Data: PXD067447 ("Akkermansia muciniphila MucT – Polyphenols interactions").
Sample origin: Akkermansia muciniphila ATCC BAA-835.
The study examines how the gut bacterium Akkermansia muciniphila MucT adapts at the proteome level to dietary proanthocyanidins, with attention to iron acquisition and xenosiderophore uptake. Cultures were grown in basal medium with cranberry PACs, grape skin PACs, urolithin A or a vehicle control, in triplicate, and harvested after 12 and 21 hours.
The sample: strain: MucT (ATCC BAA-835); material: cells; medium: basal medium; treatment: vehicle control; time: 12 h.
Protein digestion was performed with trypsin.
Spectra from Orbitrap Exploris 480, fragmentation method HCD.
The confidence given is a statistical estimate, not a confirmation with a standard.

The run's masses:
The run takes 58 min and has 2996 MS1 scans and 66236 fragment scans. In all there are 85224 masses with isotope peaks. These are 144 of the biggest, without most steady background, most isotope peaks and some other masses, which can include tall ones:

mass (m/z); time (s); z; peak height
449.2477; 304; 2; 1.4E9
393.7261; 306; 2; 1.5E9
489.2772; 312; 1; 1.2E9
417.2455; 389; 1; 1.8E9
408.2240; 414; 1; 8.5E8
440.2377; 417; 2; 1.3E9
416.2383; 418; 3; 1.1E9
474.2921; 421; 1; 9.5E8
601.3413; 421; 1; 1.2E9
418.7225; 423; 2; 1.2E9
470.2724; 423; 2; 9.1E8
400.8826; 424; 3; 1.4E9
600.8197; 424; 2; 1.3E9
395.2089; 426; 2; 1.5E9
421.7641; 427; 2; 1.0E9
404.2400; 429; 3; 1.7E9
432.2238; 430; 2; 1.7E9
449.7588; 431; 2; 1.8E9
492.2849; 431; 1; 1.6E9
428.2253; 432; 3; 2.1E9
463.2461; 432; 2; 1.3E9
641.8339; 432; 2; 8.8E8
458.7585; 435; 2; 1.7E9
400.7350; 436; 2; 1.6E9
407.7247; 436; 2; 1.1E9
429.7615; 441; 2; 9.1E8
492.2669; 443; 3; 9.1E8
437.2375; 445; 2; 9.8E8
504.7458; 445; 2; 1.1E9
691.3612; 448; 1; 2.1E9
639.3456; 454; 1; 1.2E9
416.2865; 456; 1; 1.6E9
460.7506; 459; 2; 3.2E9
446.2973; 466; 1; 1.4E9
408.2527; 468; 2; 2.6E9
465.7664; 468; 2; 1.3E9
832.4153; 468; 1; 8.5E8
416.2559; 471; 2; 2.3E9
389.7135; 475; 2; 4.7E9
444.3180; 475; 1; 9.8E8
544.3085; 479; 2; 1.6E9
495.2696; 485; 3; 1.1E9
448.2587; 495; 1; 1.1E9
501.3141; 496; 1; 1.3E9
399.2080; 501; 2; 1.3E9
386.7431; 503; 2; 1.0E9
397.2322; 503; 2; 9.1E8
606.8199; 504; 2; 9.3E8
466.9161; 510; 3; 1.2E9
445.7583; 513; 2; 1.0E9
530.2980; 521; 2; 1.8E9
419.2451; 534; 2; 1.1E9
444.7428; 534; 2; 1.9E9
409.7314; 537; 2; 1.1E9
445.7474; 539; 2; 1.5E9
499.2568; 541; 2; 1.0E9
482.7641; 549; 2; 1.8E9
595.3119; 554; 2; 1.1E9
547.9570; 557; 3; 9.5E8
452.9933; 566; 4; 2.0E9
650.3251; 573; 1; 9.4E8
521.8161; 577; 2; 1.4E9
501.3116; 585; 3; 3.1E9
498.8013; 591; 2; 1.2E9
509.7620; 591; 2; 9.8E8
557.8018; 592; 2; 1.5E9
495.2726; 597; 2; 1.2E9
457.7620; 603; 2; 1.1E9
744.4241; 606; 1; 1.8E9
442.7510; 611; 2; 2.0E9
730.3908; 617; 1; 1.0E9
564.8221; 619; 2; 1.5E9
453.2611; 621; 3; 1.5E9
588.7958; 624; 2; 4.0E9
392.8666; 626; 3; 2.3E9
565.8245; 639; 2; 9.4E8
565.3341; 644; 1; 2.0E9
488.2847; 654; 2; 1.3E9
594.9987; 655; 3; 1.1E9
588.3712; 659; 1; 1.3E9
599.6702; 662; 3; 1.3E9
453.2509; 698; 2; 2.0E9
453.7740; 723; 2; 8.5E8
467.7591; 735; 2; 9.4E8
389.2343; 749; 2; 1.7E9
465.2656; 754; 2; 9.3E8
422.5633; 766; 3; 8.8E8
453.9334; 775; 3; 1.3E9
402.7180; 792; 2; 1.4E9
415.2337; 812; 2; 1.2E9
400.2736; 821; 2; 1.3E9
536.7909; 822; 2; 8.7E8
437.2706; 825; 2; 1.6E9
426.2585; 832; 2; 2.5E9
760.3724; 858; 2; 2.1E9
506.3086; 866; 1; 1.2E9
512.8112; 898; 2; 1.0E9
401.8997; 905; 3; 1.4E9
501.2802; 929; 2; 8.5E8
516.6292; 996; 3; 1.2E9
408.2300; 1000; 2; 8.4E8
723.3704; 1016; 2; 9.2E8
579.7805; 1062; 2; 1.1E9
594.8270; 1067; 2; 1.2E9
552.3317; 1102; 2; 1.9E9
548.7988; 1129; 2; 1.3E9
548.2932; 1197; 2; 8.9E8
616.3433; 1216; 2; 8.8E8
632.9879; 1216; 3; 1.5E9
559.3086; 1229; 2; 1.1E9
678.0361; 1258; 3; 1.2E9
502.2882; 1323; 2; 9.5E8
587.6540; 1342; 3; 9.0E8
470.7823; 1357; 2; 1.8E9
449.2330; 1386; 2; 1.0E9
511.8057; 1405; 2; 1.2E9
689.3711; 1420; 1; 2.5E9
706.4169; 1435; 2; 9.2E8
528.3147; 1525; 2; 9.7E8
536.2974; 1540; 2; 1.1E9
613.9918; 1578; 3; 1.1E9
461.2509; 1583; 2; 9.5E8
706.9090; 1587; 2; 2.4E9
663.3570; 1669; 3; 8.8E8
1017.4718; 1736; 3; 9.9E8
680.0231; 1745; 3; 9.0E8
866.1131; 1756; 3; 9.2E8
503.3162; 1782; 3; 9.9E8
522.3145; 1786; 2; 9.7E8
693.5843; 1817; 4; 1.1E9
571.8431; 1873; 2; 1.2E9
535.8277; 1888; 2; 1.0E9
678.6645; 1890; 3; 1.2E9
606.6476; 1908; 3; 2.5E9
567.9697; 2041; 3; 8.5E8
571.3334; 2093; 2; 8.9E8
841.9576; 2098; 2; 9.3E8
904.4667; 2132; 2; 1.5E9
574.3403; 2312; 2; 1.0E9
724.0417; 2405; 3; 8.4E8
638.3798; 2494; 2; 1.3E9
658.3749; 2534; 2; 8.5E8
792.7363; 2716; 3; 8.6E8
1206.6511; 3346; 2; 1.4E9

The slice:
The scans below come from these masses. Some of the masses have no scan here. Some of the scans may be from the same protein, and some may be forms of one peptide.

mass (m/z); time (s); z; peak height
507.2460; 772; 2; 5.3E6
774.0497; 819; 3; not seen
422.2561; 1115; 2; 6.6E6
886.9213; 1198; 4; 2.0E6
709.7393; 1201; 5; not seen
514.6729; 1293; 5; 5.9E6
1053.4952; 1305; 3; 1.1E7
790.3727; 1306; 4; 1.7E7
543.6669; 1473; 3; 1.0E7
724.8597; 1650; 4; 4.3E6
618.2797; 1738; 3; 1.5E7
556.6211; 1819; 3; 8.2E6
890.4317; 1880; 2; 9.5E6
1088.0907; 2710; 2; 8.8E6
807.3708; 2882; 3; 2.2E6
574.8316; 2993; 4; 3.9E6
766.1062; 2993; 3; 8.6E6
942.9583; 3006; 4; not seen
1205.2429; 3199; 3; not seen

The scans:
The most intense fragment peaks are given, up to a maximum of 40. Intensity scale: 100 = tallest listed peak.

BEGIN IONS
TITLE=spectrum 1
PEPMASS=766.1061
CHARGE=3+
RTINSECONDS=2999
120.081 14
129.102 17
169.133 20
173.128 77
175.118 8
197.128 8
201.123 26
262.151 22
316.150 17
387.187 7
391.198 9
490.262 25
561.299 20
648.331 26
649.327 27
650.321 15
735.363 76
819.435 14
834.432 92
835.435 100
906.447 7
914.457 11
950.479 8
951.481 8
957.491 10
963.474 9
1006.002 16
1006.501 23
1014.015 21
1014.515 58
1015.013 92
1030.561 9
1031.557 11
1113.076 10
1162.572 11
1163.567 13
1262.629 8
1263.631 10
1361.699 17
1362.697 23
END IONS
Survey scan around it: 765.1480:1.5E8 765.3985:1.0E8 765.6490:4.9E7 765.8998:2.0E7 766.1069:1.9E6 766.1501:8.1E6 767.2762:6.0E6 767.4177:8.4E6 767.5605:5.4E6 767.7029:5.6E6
Proposed peptides: {"LRPVFSIINPELFFTLPHR": 0.60}
Assigned peaks: 120.081 (Imm-F), 175.118 (y1)
Likely interfering peptide: SLDAYLRMPDVVKFFENPVVSSAVESR (4+), giving 201.123 (b2), 262.151 (y2), 316.150 (b3), 387.187 (b4), 490.262 (y4), 561.299 (y5), 648.331 (y6), 735.363 (y7), 819.435 (b7), 834.432 (y8), 950.479 (b8)

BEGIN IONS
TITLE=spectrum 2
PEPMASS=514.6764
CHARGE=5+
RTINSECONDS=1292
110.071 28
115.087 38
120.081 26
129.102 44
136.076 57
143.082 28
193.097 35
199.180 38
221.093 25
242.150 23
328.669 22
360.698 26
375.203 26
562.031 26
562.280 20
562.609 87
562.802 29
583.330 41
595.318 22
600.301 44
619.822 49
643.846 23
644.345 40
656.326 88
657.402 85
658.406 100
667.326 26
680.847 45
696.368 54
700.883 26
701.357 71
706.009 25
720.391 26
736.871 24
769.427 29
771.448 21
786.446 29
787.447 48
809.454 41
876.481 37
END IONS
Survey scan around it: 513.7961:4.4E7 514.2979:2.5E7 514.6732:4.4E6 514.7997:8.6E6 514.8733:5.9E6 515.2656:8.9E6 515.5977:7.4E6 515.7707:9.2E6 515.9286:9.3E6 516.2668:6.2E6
Proposed peptides: {"IIVKDCVLGASHDDAVNVHGTHLR": 0.90}
Assigned peaks: 110.071 (Imm-H), 199.180 (a2), 242.150 (internal LGA), 360.698 (y6 2+), 562.609 (y16 3+), 583.330 (y5), 600.301 (y17 3+), 667.326 (y12 2+), 706.009 (y20 3+), 720.391 (y6), 771.448 (b7)

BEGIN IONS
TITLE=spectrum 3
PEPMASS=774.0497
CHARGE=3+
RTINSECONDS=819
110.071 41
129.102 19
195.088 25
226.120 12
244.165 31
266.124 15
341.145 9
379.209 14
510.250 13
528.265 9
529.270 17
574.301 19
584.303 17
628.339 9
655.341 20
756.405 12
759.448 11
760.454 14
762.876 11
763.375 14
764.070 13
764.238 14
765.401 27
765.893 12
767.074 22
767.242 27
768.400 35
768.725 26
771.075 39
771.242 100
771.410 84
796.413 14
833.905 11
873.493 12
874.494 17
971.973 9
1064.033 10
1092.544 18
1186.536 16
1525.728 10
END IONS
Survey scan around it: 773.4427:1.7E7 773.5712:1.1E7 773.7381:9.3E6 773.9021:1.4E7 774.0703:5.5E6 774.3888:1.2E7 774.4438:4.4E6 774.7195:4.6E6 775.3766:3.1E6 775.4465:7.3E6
Proposed peptides: {"HGALMTGKPQISNTNDAPNEPK": 0.90}
Assigned peaks: 110.071 (Imm-H), 129.102 (y1-H2O), 195.088 (b2), 244.165 (y2), 266.124 (b3), 341.145 (internal PNE), 379.209 (b4), 510.250 (b5), 584.303 (y5), 655.341 (y6), 796.413 (b8), 1186.536 (y11)

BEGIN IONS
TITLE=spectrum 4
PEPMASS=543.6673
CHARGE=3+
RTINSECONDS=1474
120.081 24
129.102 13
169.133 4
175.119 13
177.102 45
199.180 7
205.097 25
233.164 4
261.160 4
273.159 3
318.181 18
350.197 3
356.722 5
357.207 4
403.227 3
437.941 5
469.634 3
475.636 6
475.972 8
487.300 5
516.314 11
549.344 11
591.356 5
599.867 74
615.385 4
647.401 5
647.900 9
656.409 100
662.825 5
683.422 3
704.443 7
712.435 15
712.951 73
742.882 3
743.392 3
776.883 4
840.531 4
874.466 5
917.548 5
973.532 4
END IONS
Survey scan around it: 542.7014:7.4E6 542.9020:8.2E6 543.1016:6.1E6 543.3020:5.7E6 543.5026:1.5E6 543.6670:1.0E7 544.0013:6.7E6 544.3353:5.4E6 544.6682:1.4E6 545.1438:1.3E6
Proposed peptides: {"GFLLTTRKPVLVER": 0.99}
Assigned peaks: 120.081 (Imm-F), 175.119 (y1), 177.102 (a2), 205.097 (b2), 233.164 (internal FL-CO), 261.160 (internal FL), 318.181 (b3), 356.722 (y6 2+), 403.227 (y3), 437.941 (y11 3+), 475.636 (y12 3+), 475.972 (y12 3+ iso1), 487.300 (internal TTRK), 516.314 (y4), 549.344 (y9 2+), 591.356 (y10-NH3 2+), 599.867 (y10 2+), 615.385 (y5), 647.401 (y11-H2O 2+), 647.900 (y11-NH3 2+), 656.409 (y11 2+), 704.443 (y12-NH3 2+), 712.435 (y6), 712.951 (y12 2+), 840.531 (y7), 917.548 (b8)

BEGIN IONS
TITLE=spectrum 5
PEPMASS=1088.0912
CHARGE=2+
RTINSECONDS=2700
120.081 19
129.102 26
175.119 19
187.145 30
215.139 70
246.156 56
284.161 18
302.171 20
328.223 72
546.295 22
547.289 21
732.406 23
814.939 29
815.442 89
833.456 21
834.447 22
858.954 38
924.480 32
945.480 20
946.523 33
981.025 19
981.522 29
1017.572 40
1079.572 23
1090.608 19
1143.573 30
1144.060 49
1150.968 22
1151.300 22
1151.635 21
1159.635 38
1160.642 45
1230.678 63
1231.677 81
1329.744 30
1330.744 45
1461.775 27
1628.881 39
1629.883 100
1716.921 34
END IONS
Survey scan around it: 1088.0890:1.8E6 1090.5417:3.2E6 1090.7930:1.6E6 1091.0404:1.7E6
Proposed peptides: unknown
Several fragments fit a peptide of similar m/z: TLLMSPAMVAAAALTGKVSDAR (2+), giving 175.119 (y1), 215.139 (b2), 246.156 (y2), 328.223 (b3), 546.295 (b5), 1017.572 (y10), 1230.678 (y13), 1329.744 (y14), 1628.881 (y17)

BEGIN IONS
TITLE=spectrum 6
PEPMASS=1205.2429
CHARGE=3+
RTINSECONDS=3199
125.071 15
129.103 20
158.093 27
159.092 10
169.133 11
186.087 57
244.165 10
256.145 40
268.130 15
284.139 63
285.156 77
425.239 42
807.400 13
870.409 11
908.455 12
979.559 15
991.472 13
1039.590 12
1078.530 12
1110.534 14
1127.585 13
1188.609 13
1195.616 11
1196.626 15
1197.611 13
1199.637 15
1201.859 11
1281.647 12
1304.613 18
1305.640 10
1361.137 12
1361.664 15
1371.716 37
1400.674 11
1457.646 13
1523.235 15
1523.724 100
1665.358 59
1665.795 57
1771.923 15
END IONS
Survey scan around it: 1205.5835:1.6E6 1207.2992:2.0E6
Proposed peptides: {"NAVPWPDILADYSLMSTPGKGWSAAWQ(+0.98)SYSGEK": 0.50}
Assigned peaks: 129.103 (y1-H2O), 158.093 (a2), 159.092 (Imm-W), 186.087 (b2), 268.130 (b3-NH3), 285.156 (b3), 870.409 (y16 2+), 1304.613 (y24 2+), 1361.137 (y25 2+), 1457.646 (y13), 1523.724 (y28 2+)

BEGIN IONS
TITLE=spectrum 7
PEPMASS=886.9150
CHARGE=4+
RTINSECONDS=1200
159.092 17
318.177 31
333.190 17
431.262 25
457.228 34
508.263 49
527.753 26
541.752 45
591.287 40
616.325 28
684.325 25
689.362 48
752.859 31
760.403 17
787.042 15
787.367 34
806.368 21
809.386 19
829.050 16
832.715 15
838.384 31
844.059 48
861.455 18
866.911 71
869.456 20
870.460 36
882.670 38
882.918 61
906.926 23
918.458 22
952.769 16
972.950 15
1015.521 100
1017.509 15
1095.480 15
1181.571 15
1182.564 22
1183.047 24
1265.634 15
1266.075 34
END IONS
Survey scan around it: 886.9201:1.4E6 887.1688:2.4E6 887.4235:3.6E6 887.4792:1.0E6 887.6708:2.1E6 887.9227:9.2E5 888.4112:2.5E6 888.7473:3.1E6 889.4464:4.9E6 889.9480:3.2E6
Proposed peptides: {"TERTQSAGNHVWHIDPDKGNDGNPGTAPSTAWK": 0.90}
Assigned peaks: 159.092 (Imm-W), 333.190 (y2), 508.263 (y10 2+), 541.752 (b10 2+), 591.287 (b11 2+), 684.325 (b12 2+), 689.362 (y6), 752.859 (b13 2+), 760.403 (y7), 787.042 (b21 3+), 809.386 (b14 2+), 844.059 (b23 3+), 861.455 (y8), 866.911 (b15 2+), 882.670 (parent-NH3 4+), 882.918 (parent-NH3 4+ iso1), 906.926 (y18 2+), 918.458 (y9), 952.769 (b27 3+), 972.950 (b17 2+), 1015.521 (y10), 1181.571 (b11), 1182.564 (y22 2+)

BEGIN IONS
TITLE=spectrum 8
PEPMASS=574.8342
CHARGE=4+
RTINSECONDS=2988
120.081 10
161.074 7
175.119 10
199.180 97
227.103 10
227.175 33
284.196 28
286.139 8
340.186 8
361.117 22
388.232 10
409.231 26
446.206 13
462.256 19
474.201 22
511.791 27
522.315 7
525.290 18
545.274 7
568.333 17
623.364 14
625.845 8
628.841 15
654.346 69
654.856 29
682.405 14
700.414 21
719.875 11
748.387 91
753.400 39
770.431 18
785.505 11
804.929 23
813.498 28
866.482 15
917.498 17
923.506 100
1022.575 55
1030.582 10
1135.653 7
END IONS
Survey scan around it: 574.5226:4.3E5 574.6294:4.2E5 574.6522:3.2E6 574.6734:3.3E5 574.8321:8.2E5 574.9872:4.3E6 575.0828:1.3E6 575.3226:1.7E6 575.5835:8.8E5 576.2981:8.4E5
Proposed peptides: {"LRPVFSIINPELFFTLPHR": 0.90}
Assigned peaks: 120.081 (Imm-F), 175.119 (y1), 340.186 (internal PEL), 409.231 (y3), 522.315 (y4), 623.364 (y5), 628.841 (y10 2+), 682.405 (b6-H2O), 700.414 (b6), 753.400 (y6-NH3), 770.431 (y6), 785.505 (a7), 813.498 (b7), 917.498 (y7), 1030.582 (y8)
Likely interfering peptide: ILGMGDIVGLVEHAAAR (3+), giving 227.175 (b2), 284.196 (b3), 388.232 (y4), 525.290 (y5), 866.482 (y8), 923.506 (y9), 1022.575 (y10), 1135.653 (y11)

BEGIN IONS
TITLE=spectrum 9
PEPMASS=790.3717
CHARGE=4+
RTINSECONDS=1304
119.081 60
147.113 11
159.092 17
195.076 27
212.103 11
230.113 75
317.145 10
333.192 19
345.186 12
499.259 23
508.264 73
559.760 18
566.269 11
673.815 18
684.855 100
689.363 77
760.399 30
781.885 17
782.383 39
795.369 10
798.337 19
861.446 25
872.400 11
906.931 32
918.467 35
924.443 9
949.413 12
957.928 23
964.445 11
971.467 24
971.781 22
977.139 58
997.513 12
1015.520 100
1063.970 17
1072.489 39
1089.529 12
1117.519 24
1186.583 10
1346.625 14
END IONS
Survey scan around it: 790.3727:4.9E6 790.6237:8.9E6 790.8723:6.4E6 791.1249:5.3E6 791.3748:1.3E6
Relative to scan 7, the neutral mass is about 386.17 Da lighter. Shared peaks include that scan's y2, y6, y7, y8, y9, y10, y10 2+ and y18 2+. Moved by the same mass, divided by the ion's charge: scan 7's b13 2+ to 559.760 (b10 2+ here), b15 2+ to 673.815 (b12 2+ here).
Proposed peptides: {"TQSAGNHVWHIDPDKGNDGNPGTAPSTAWK": 0.99}
Assigned peaks: 147.113 (y1), 159.092 (Imm-W), 212.103 (b2-H2O), 230.113 (b2), 317.145 (b3), 333.192 (y2), 345.186 (y6 2+), 499.259 (y10-H2O 2+), 508.264 (y10 2+), 559.760 (b10 2+), 673.815 (b12 2+), 689.363 (y6), 760.399 (y7), 795.369 (b8), 861.446 (y8), 906.931 (y18 2+), 918.467 (y9), 924.443 (y26 3+), 964.445 (y19 2+), 997.513 (y10-H2O), 1015.520 (y10), 1063.970 (b20-NH3 2+), 1072.489 (b20 2+), 1186.583 (y12), 1346.625 (b12)

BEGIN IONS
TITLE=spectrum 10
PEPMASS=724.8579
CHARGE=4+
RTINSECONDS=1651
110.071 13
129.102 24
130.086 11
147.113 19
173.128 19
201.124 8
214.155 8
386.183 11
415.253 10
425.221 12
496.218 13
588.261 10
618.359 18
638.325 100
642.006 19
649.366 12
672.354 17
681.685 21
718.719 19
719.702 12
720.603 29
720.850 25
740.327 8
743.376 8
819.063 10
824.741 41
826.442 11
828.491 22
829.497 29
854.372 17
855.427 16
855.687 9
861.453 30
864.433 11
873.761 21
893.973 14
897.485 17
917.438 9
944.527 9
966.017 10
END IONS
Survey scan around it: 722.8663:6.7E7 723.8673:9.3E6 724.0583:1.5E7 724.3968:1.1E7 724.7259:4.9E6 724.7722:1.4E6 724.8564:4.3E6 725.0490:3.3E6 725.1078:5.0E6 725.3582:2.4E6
Proposed peptides: {"IRLDGLTYGGFRKEDSPHNAEDFMK": 0.90}
Assigned peaks: 110.071 (Imm-H), 129.102 (y1-H2O), 130.086 (y1-NH3), 147.113 (y1), 425.221 (y3), 496.218 (y8 2+), 588.261 (y10 2+), 681.685 (b18 3+), 719.702 (b19 3+), 720.603 (parent-NH3 4+), 720.850 (parent-NH3 4+ iso1), 740.327 (y6), 743.376 (b20 3+), 824.741 (b22 3+), 854.372 (y7), 861.453 (b15 2+), 873.761 (b23 3+), 917.438 (b24 3+)

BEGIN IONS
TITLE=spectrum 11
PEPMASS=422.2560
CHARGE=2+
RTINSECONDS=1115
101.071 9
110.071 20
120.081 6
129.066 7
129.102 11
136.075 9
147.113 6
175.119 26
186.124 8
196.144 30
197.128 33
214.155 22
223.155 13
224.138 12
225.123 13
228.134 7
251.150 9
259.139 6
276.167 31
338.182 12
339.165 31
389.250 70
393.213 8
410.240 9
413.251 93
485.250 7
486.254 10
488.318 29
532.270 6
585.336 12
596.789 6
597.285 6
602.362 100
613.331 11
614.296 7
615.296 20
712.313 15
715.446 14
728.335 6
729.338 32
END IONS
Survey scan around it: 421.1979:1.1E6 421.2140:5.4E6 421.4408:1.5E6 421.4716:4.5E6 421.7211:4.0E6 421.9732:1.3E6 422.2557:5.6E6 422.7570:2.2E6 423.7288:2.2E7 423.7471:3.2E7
Proposed peptides: {"QLNVLTR": 0.99}
Assigned peaks: 101.071 (a1), 175.119 (y1), 214.155 (a2), 224.138 (b2-H2O), 225.123 (b2-NH3), 228.134 (internal LN), 259.139 (y2-NH3), 276.167 (y2), 338.182 (b3-H2O), 339.165 (b3-NH3), 389.250 (y3), 413.251 (parent-H2O 2+), 488.318 (y4), 585.336 (y5-NH3), 602.362 (y5), 715.446 (y6)

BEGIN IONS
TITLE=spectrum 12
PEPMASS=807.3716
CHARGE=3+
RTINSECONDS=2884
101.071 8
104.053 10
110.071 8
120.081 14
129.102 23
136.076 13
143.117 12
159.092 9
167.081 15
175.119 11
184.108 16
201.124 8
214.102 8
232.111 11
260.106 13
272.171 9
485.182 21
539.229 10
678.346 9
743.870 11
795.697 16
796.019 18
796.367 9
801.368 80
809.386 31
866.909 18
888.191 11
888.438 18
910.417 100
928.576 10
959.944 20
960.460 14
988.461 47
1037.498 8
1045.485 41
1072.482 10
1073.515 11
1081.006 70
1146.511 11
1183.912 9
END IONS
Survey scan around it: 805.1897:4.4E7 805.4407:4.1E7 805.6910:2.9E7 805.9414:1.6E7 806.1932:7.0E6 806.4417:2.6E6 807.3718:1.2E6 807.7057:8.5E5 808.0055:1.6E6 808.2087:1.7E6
Proposed peptides: {"QMANGVSDMMSHIFERYFTR": 0.99}
Assigned peaks: 101.071 (a1), 104.053 (Imm-M), 110.071 (Imm-H), 120.081 (Imm-F), 136.076 (Imm-Y), 175.119 (y1), 232.111 (a2), 260.106 (b2), 485.182 (b5-NH3), 678.346 (y10 2+), 743.870 (y11 2+), 801.368 (parent-H2O 3+), 809.386 (y12 2+), 866.909 (y13 2+), 910.417 (y14 2+), 959.944 (y15 2+), 988.461 (y16 2+), 1045.485 (y17 2+), 1072.482 (y18-NH3 2+), 1081.006 (y18 2+), 1146.511 (y19 2+)

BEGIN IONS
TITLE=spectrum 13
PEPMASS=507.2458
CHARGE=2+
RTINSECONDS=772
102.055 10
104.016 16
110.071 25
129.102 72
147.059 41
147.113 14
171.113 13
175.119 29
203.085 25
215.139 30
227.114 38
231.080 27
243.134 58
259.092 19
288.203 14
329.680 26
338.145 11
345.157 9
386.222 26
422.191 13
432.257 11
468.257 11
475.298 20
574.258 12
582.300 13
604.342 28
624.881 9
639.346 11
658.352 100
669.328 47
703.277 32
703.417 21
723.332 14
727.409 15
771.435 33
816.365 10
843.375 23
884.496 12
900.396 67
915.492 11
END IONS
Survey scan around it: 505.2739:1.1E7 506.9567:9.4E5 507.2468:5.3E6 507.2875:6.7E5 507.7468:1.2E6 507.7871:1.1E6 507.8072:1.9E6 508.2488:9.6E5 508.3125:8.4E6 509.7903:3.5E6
Proposed peptides: {"LGC(+71.04)SNLQHA": 0.45, "LGC(+71.04)SNIQHA": 0.45}
These differ only by I and L, which have the same mass.
Assigned peaks for the first candidate: 110.071 (Imm-H), 171.113 (b2), 227.114 (y2), 338.145 (y3-NH3), 345.157 (b3), 422.191 (y7 2+), 468.257 (y4), 582.300 (y5), 669.328 (y6), 843.375 (y7), 900.396 (y8)

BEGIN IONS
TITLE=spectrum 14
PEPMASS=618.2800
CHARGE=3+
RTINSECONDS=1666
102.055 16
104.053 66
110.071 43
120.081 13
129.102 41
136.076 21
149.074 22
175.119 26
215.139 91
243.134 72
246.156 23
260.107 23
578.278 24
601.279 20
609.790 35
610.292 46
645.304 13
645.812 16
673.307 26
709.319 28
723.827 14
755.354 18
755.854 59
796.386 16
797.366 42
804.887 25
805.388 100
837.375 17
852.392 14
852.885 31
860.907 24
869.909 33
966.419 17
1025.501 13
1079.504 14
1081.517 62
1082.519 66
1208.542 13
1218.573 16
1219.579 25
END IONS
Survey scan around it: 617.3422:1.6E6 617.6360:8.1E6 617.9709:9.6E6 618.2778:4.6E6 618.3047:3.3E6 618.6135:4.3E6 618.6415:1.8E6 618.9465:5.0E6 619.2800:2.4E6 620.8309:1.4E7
Proposed peptides: no reliable match

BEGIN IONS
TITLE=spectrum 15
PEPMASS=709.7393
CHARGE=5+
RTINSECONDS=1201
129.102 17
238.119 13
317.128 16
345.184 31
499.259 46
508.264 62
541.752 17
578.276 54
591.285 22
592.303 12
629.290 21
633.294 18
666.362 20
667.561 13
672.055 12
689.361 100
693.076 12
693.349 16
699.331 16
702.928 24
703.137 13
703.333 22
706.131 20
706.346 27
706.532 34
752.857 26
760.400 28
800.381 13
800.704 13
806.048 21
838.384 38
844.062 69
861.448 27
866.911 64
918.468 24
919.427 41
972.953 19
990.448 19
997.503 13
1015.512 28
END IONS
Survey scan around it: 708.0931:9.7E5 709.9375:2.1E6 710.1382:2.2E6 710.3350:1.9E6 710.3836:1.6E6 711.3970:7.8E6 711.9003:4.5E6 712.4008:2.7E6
Same neutral mass as scan 7, at another charge and at about the same time. Recurring here: scan 7's b17 2+, b23 3+, y6, y7, y8, y9, y10 and y10 2+.
Proposed peptides: {"TERTQSAGNHVWHIDPDKGNDGNPGTAPSTAWK": 0.90}
Assigned peaks: 129.102 (y1-H2O), 345.184 (y6 2+), 499.259 (y10-H2O 2+), 508.264 (y10 2+), 541.752 (b10 2+), 578.276 (b15 3+), 591.285 (b11 2+), 592.303 (y5), 689.361 (y6), 699.331 (y14-H2O 2+), 703.333 (b6), 706.131 (parent-H2O 5+), 752.857 (b13 2+), 760.400 (y7), 806.048 (b22 3+), 844.062 (b23 3+), 861.448 (y8), 866.911 (b15 2+), 918.468 (y9), 972.953 (b17 2+), 997.503 (y10-H2O), 1015.512 (y10)

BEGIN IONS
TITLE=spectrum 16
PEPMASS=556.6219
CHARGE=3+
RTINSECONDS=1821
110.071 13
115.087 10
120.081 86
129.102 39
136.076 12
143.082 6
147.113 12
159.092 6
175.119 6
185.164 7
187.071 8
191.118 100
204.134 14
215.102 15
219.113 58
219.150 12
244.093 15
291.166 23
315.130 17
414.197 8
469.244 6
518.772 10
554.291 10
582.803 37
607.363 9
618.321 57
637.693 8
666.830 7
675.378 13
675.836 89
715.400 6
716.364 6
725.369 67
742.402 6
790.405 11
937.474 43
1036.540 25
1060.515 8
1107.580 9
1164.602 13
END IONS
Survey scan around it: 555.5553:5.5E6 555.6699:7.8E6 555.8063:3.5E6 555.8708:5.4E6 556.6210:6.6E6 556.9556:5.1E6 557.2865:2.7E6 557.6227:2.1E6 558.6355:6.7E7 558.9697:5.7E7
Proposed peptides: {"AFVDAGAVFDREVSGK": 0.90}
Assigned peaks: 120.081 (Imm-F), 129.102 (y1-H2O), 147.113 (y1), 187.071 (internal DA), 191.118 (a2), 204.134 (y2), 215.102 (internal VD), 219.113 (b2), 244.093 (internal DAG), 291.166 (y3), 315.130 (internal DAGA), 469.244 (y8 2+), 518.772 (y9 2+), 554.291 (y10 2+), 582.803 (y11 2+), 618.321 (y12 2+), 666.830 (y13-H2O 2+), 675.378 (y6), 675.836 (y13 2+), 716.364 (y14-H2O 2+), 725.369 (y14 2+), 790.405 (y7), 937.474 (y8), 1036.540 (y9), 1107.580 (y10), 1164.602 (y11)

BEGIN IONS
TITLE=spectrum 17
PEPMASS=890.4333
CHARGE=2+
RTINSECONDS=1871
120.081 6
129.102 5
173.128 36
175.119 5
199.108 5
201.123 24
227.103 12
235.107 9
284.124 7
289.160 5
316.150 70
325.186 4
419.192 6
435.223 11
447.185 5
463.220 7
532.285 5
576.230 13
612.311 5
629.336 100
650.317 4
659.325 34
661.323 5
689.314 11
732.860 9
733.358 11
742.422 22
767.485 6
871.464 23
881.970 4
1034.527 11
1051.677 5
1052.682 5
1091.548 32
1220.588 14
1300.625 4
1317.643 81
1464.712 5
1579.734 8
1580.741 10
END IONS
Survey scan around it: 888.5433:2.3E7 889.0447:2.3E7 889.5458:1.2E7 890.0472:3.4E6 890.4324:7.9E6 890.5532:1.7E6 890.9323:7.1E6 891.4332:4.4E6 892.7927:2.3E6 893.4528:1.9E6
Proposed peptides: {"TVDFPEGYEIPSGVNR": 0.99}
Assigned peaks: 120.081 (Imm-F), 173.128 (a2), 175.119 (y1), 199.108 (internal PE-CO), 201.123 (b2), 227.103 (internal PE), 284.124 (internal PEG), 289.160 (y2), 316.150 (b3), 435.223 (a4), 447.185 (internal PEGY), 463.220 (b4), 532.285 (y5), 576.230 (internal PEGYE), 612.311 (y6-NH3), 629.336 (y6), 650.317 (y12-H2O 2+), 659.325 (y12 2+), 661.323 (a6), 689.314 (b6), 732.860 (y13 2+), 733.358 (y13 2+ iso1), 742.422 (y7), 871.464 (y8), 1034.527 (y9), 1091.548 (y10), 1220.588 (y11), 1300.625 (y12-NH3), 1317.643 (y12), 1464.712 (y13), 1579.734 (y14), 1580.741 (y14 iso1)

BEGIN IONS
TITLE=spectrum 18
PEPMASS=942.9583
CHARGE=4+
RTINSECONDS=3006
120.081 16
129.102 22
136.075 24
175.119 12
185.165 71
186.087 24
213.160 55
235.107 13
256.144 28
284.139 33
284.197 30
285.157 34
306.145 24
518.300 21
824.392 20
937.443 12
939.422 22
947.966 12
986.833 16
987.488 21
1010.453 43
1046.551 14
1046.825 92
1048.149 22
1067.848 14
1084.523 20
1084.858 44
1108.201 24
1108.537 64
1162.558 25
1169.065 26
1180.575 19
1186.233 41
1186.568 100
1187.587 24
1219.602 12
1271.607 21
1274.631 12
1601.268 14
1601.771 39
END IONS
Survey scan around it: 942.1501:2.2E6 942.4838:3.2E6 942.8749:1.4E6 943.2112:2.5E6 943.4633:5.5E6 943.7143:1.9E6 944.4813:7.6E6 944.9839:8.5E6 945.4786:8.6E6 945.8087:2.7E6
Proposed peptides: {"NAVPWPDILADYSLMSTPGKGWSAAWQSYSGEKR": 0.60}
Assigned peaks: 136.075 (Imm-Y), 175.119 (y1), 186.087 (b2), 285.157 (b3), 937.443 (y8-NH3), 947.966 (y17 2+), 1067.848 (y29 3+), 1601.268 (y29 2+), 1601.771 (y29 2+ iso1)

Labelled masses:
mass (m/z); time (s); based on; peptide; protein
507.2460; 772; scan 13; LGC(+71.04)SNLQHA (I or L uncertain); Iron-containing alcohol dehydrogenase (B2ULK0)
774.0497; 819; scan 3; HGALMTGKPQISNTNDAPNEPK; glaA
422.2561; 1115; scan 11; QLNVLTR; Integrase family protein (B2UKS9)
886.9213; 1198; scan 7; TERTQSAGNHVWHIDPDKGNDGNPGTAPSTAWK; glaA
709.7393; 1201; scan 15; TERTQSAGNHVWHIDPDKGNDGNPGTAPSTAWK; glaA
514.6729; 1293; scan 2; IIVKDCVLGASHDDAVNVHGTHLR; glaA
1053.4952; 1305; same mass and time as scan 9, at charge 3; TQSAGNHVWHIDPDKGNDGNPGTAPSTAWK; glaA
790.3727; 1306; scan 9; TQSAGNHVWHIDPDKGNDGNPGTAPSTAWK; glaA
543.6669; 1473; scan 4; GFLLTTRKPVLVER; glaA
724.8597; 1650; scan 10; IRLDGLTYGGFRKEDSPHNAEDFMK; Uncharacterized protein (B2UMP8)
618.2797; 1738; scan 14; unknown; -
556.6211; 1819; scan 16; AFVDAGAVFDREVSGK; Uncharacterized protein (B2UMP8)
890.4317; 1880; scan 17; TVDFPEGYEIPSGVNR; Uncharacterized protein (B2UMP8)
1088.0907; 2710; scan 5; unknown; -
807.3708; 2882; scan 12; QMANGVSDMMSHIFERYFTR; Iron-containing alcohol dehydrogenase (B2ULK0)
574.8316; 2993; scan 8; LRPVFSIINPELFFTLPHR; Iron-containing alcohol dehydrogenase (B2ULK0)
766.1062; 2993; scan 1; LRPVFSIINPELFFTLPHR (uncertain); Iron-containing alcohol dehydrogenase (B2ULK0), if the peptide is right
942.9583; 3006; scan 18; NAVPWPDILADYSLMSTPGKGWSAAWQSYSGEKR (uncertain); Uncharacterized protein (B2UMP8), if the peptide is right
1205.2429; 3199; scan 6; NAVPWPDILADYSLMSTPGKGWSAAWQ(+0.98)SYSGEK (only a guess); Uncharacterized protein (B2UMP8), if the peptide is right

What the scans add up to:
- Scans 2, 3, 4, 7, 9 and 15: 5 peptides of Alpha-1,3-galactosidase A (glaA, B2UL12). These scans cover residues 28-60, 112-133, 354-377 and 476-489 of its 596 residues.
- Scans 8, 12 and 13: 3 peptides of Iron-containing alcohol dehydrogenase (Amuc_1566, B2ULK0). These scans cover residues 169-207 and 387-395 of its 395 residues. Scan 1 may belong here too.
- Scans 10, 16 and 17: 3 peptides of Uncharacterized protein (Amuc_1786, B2UMP8). These scans cover residues 52-67, 82-97 and 221-245 of its 278 residues. Scans 6 and 18 may belong here too.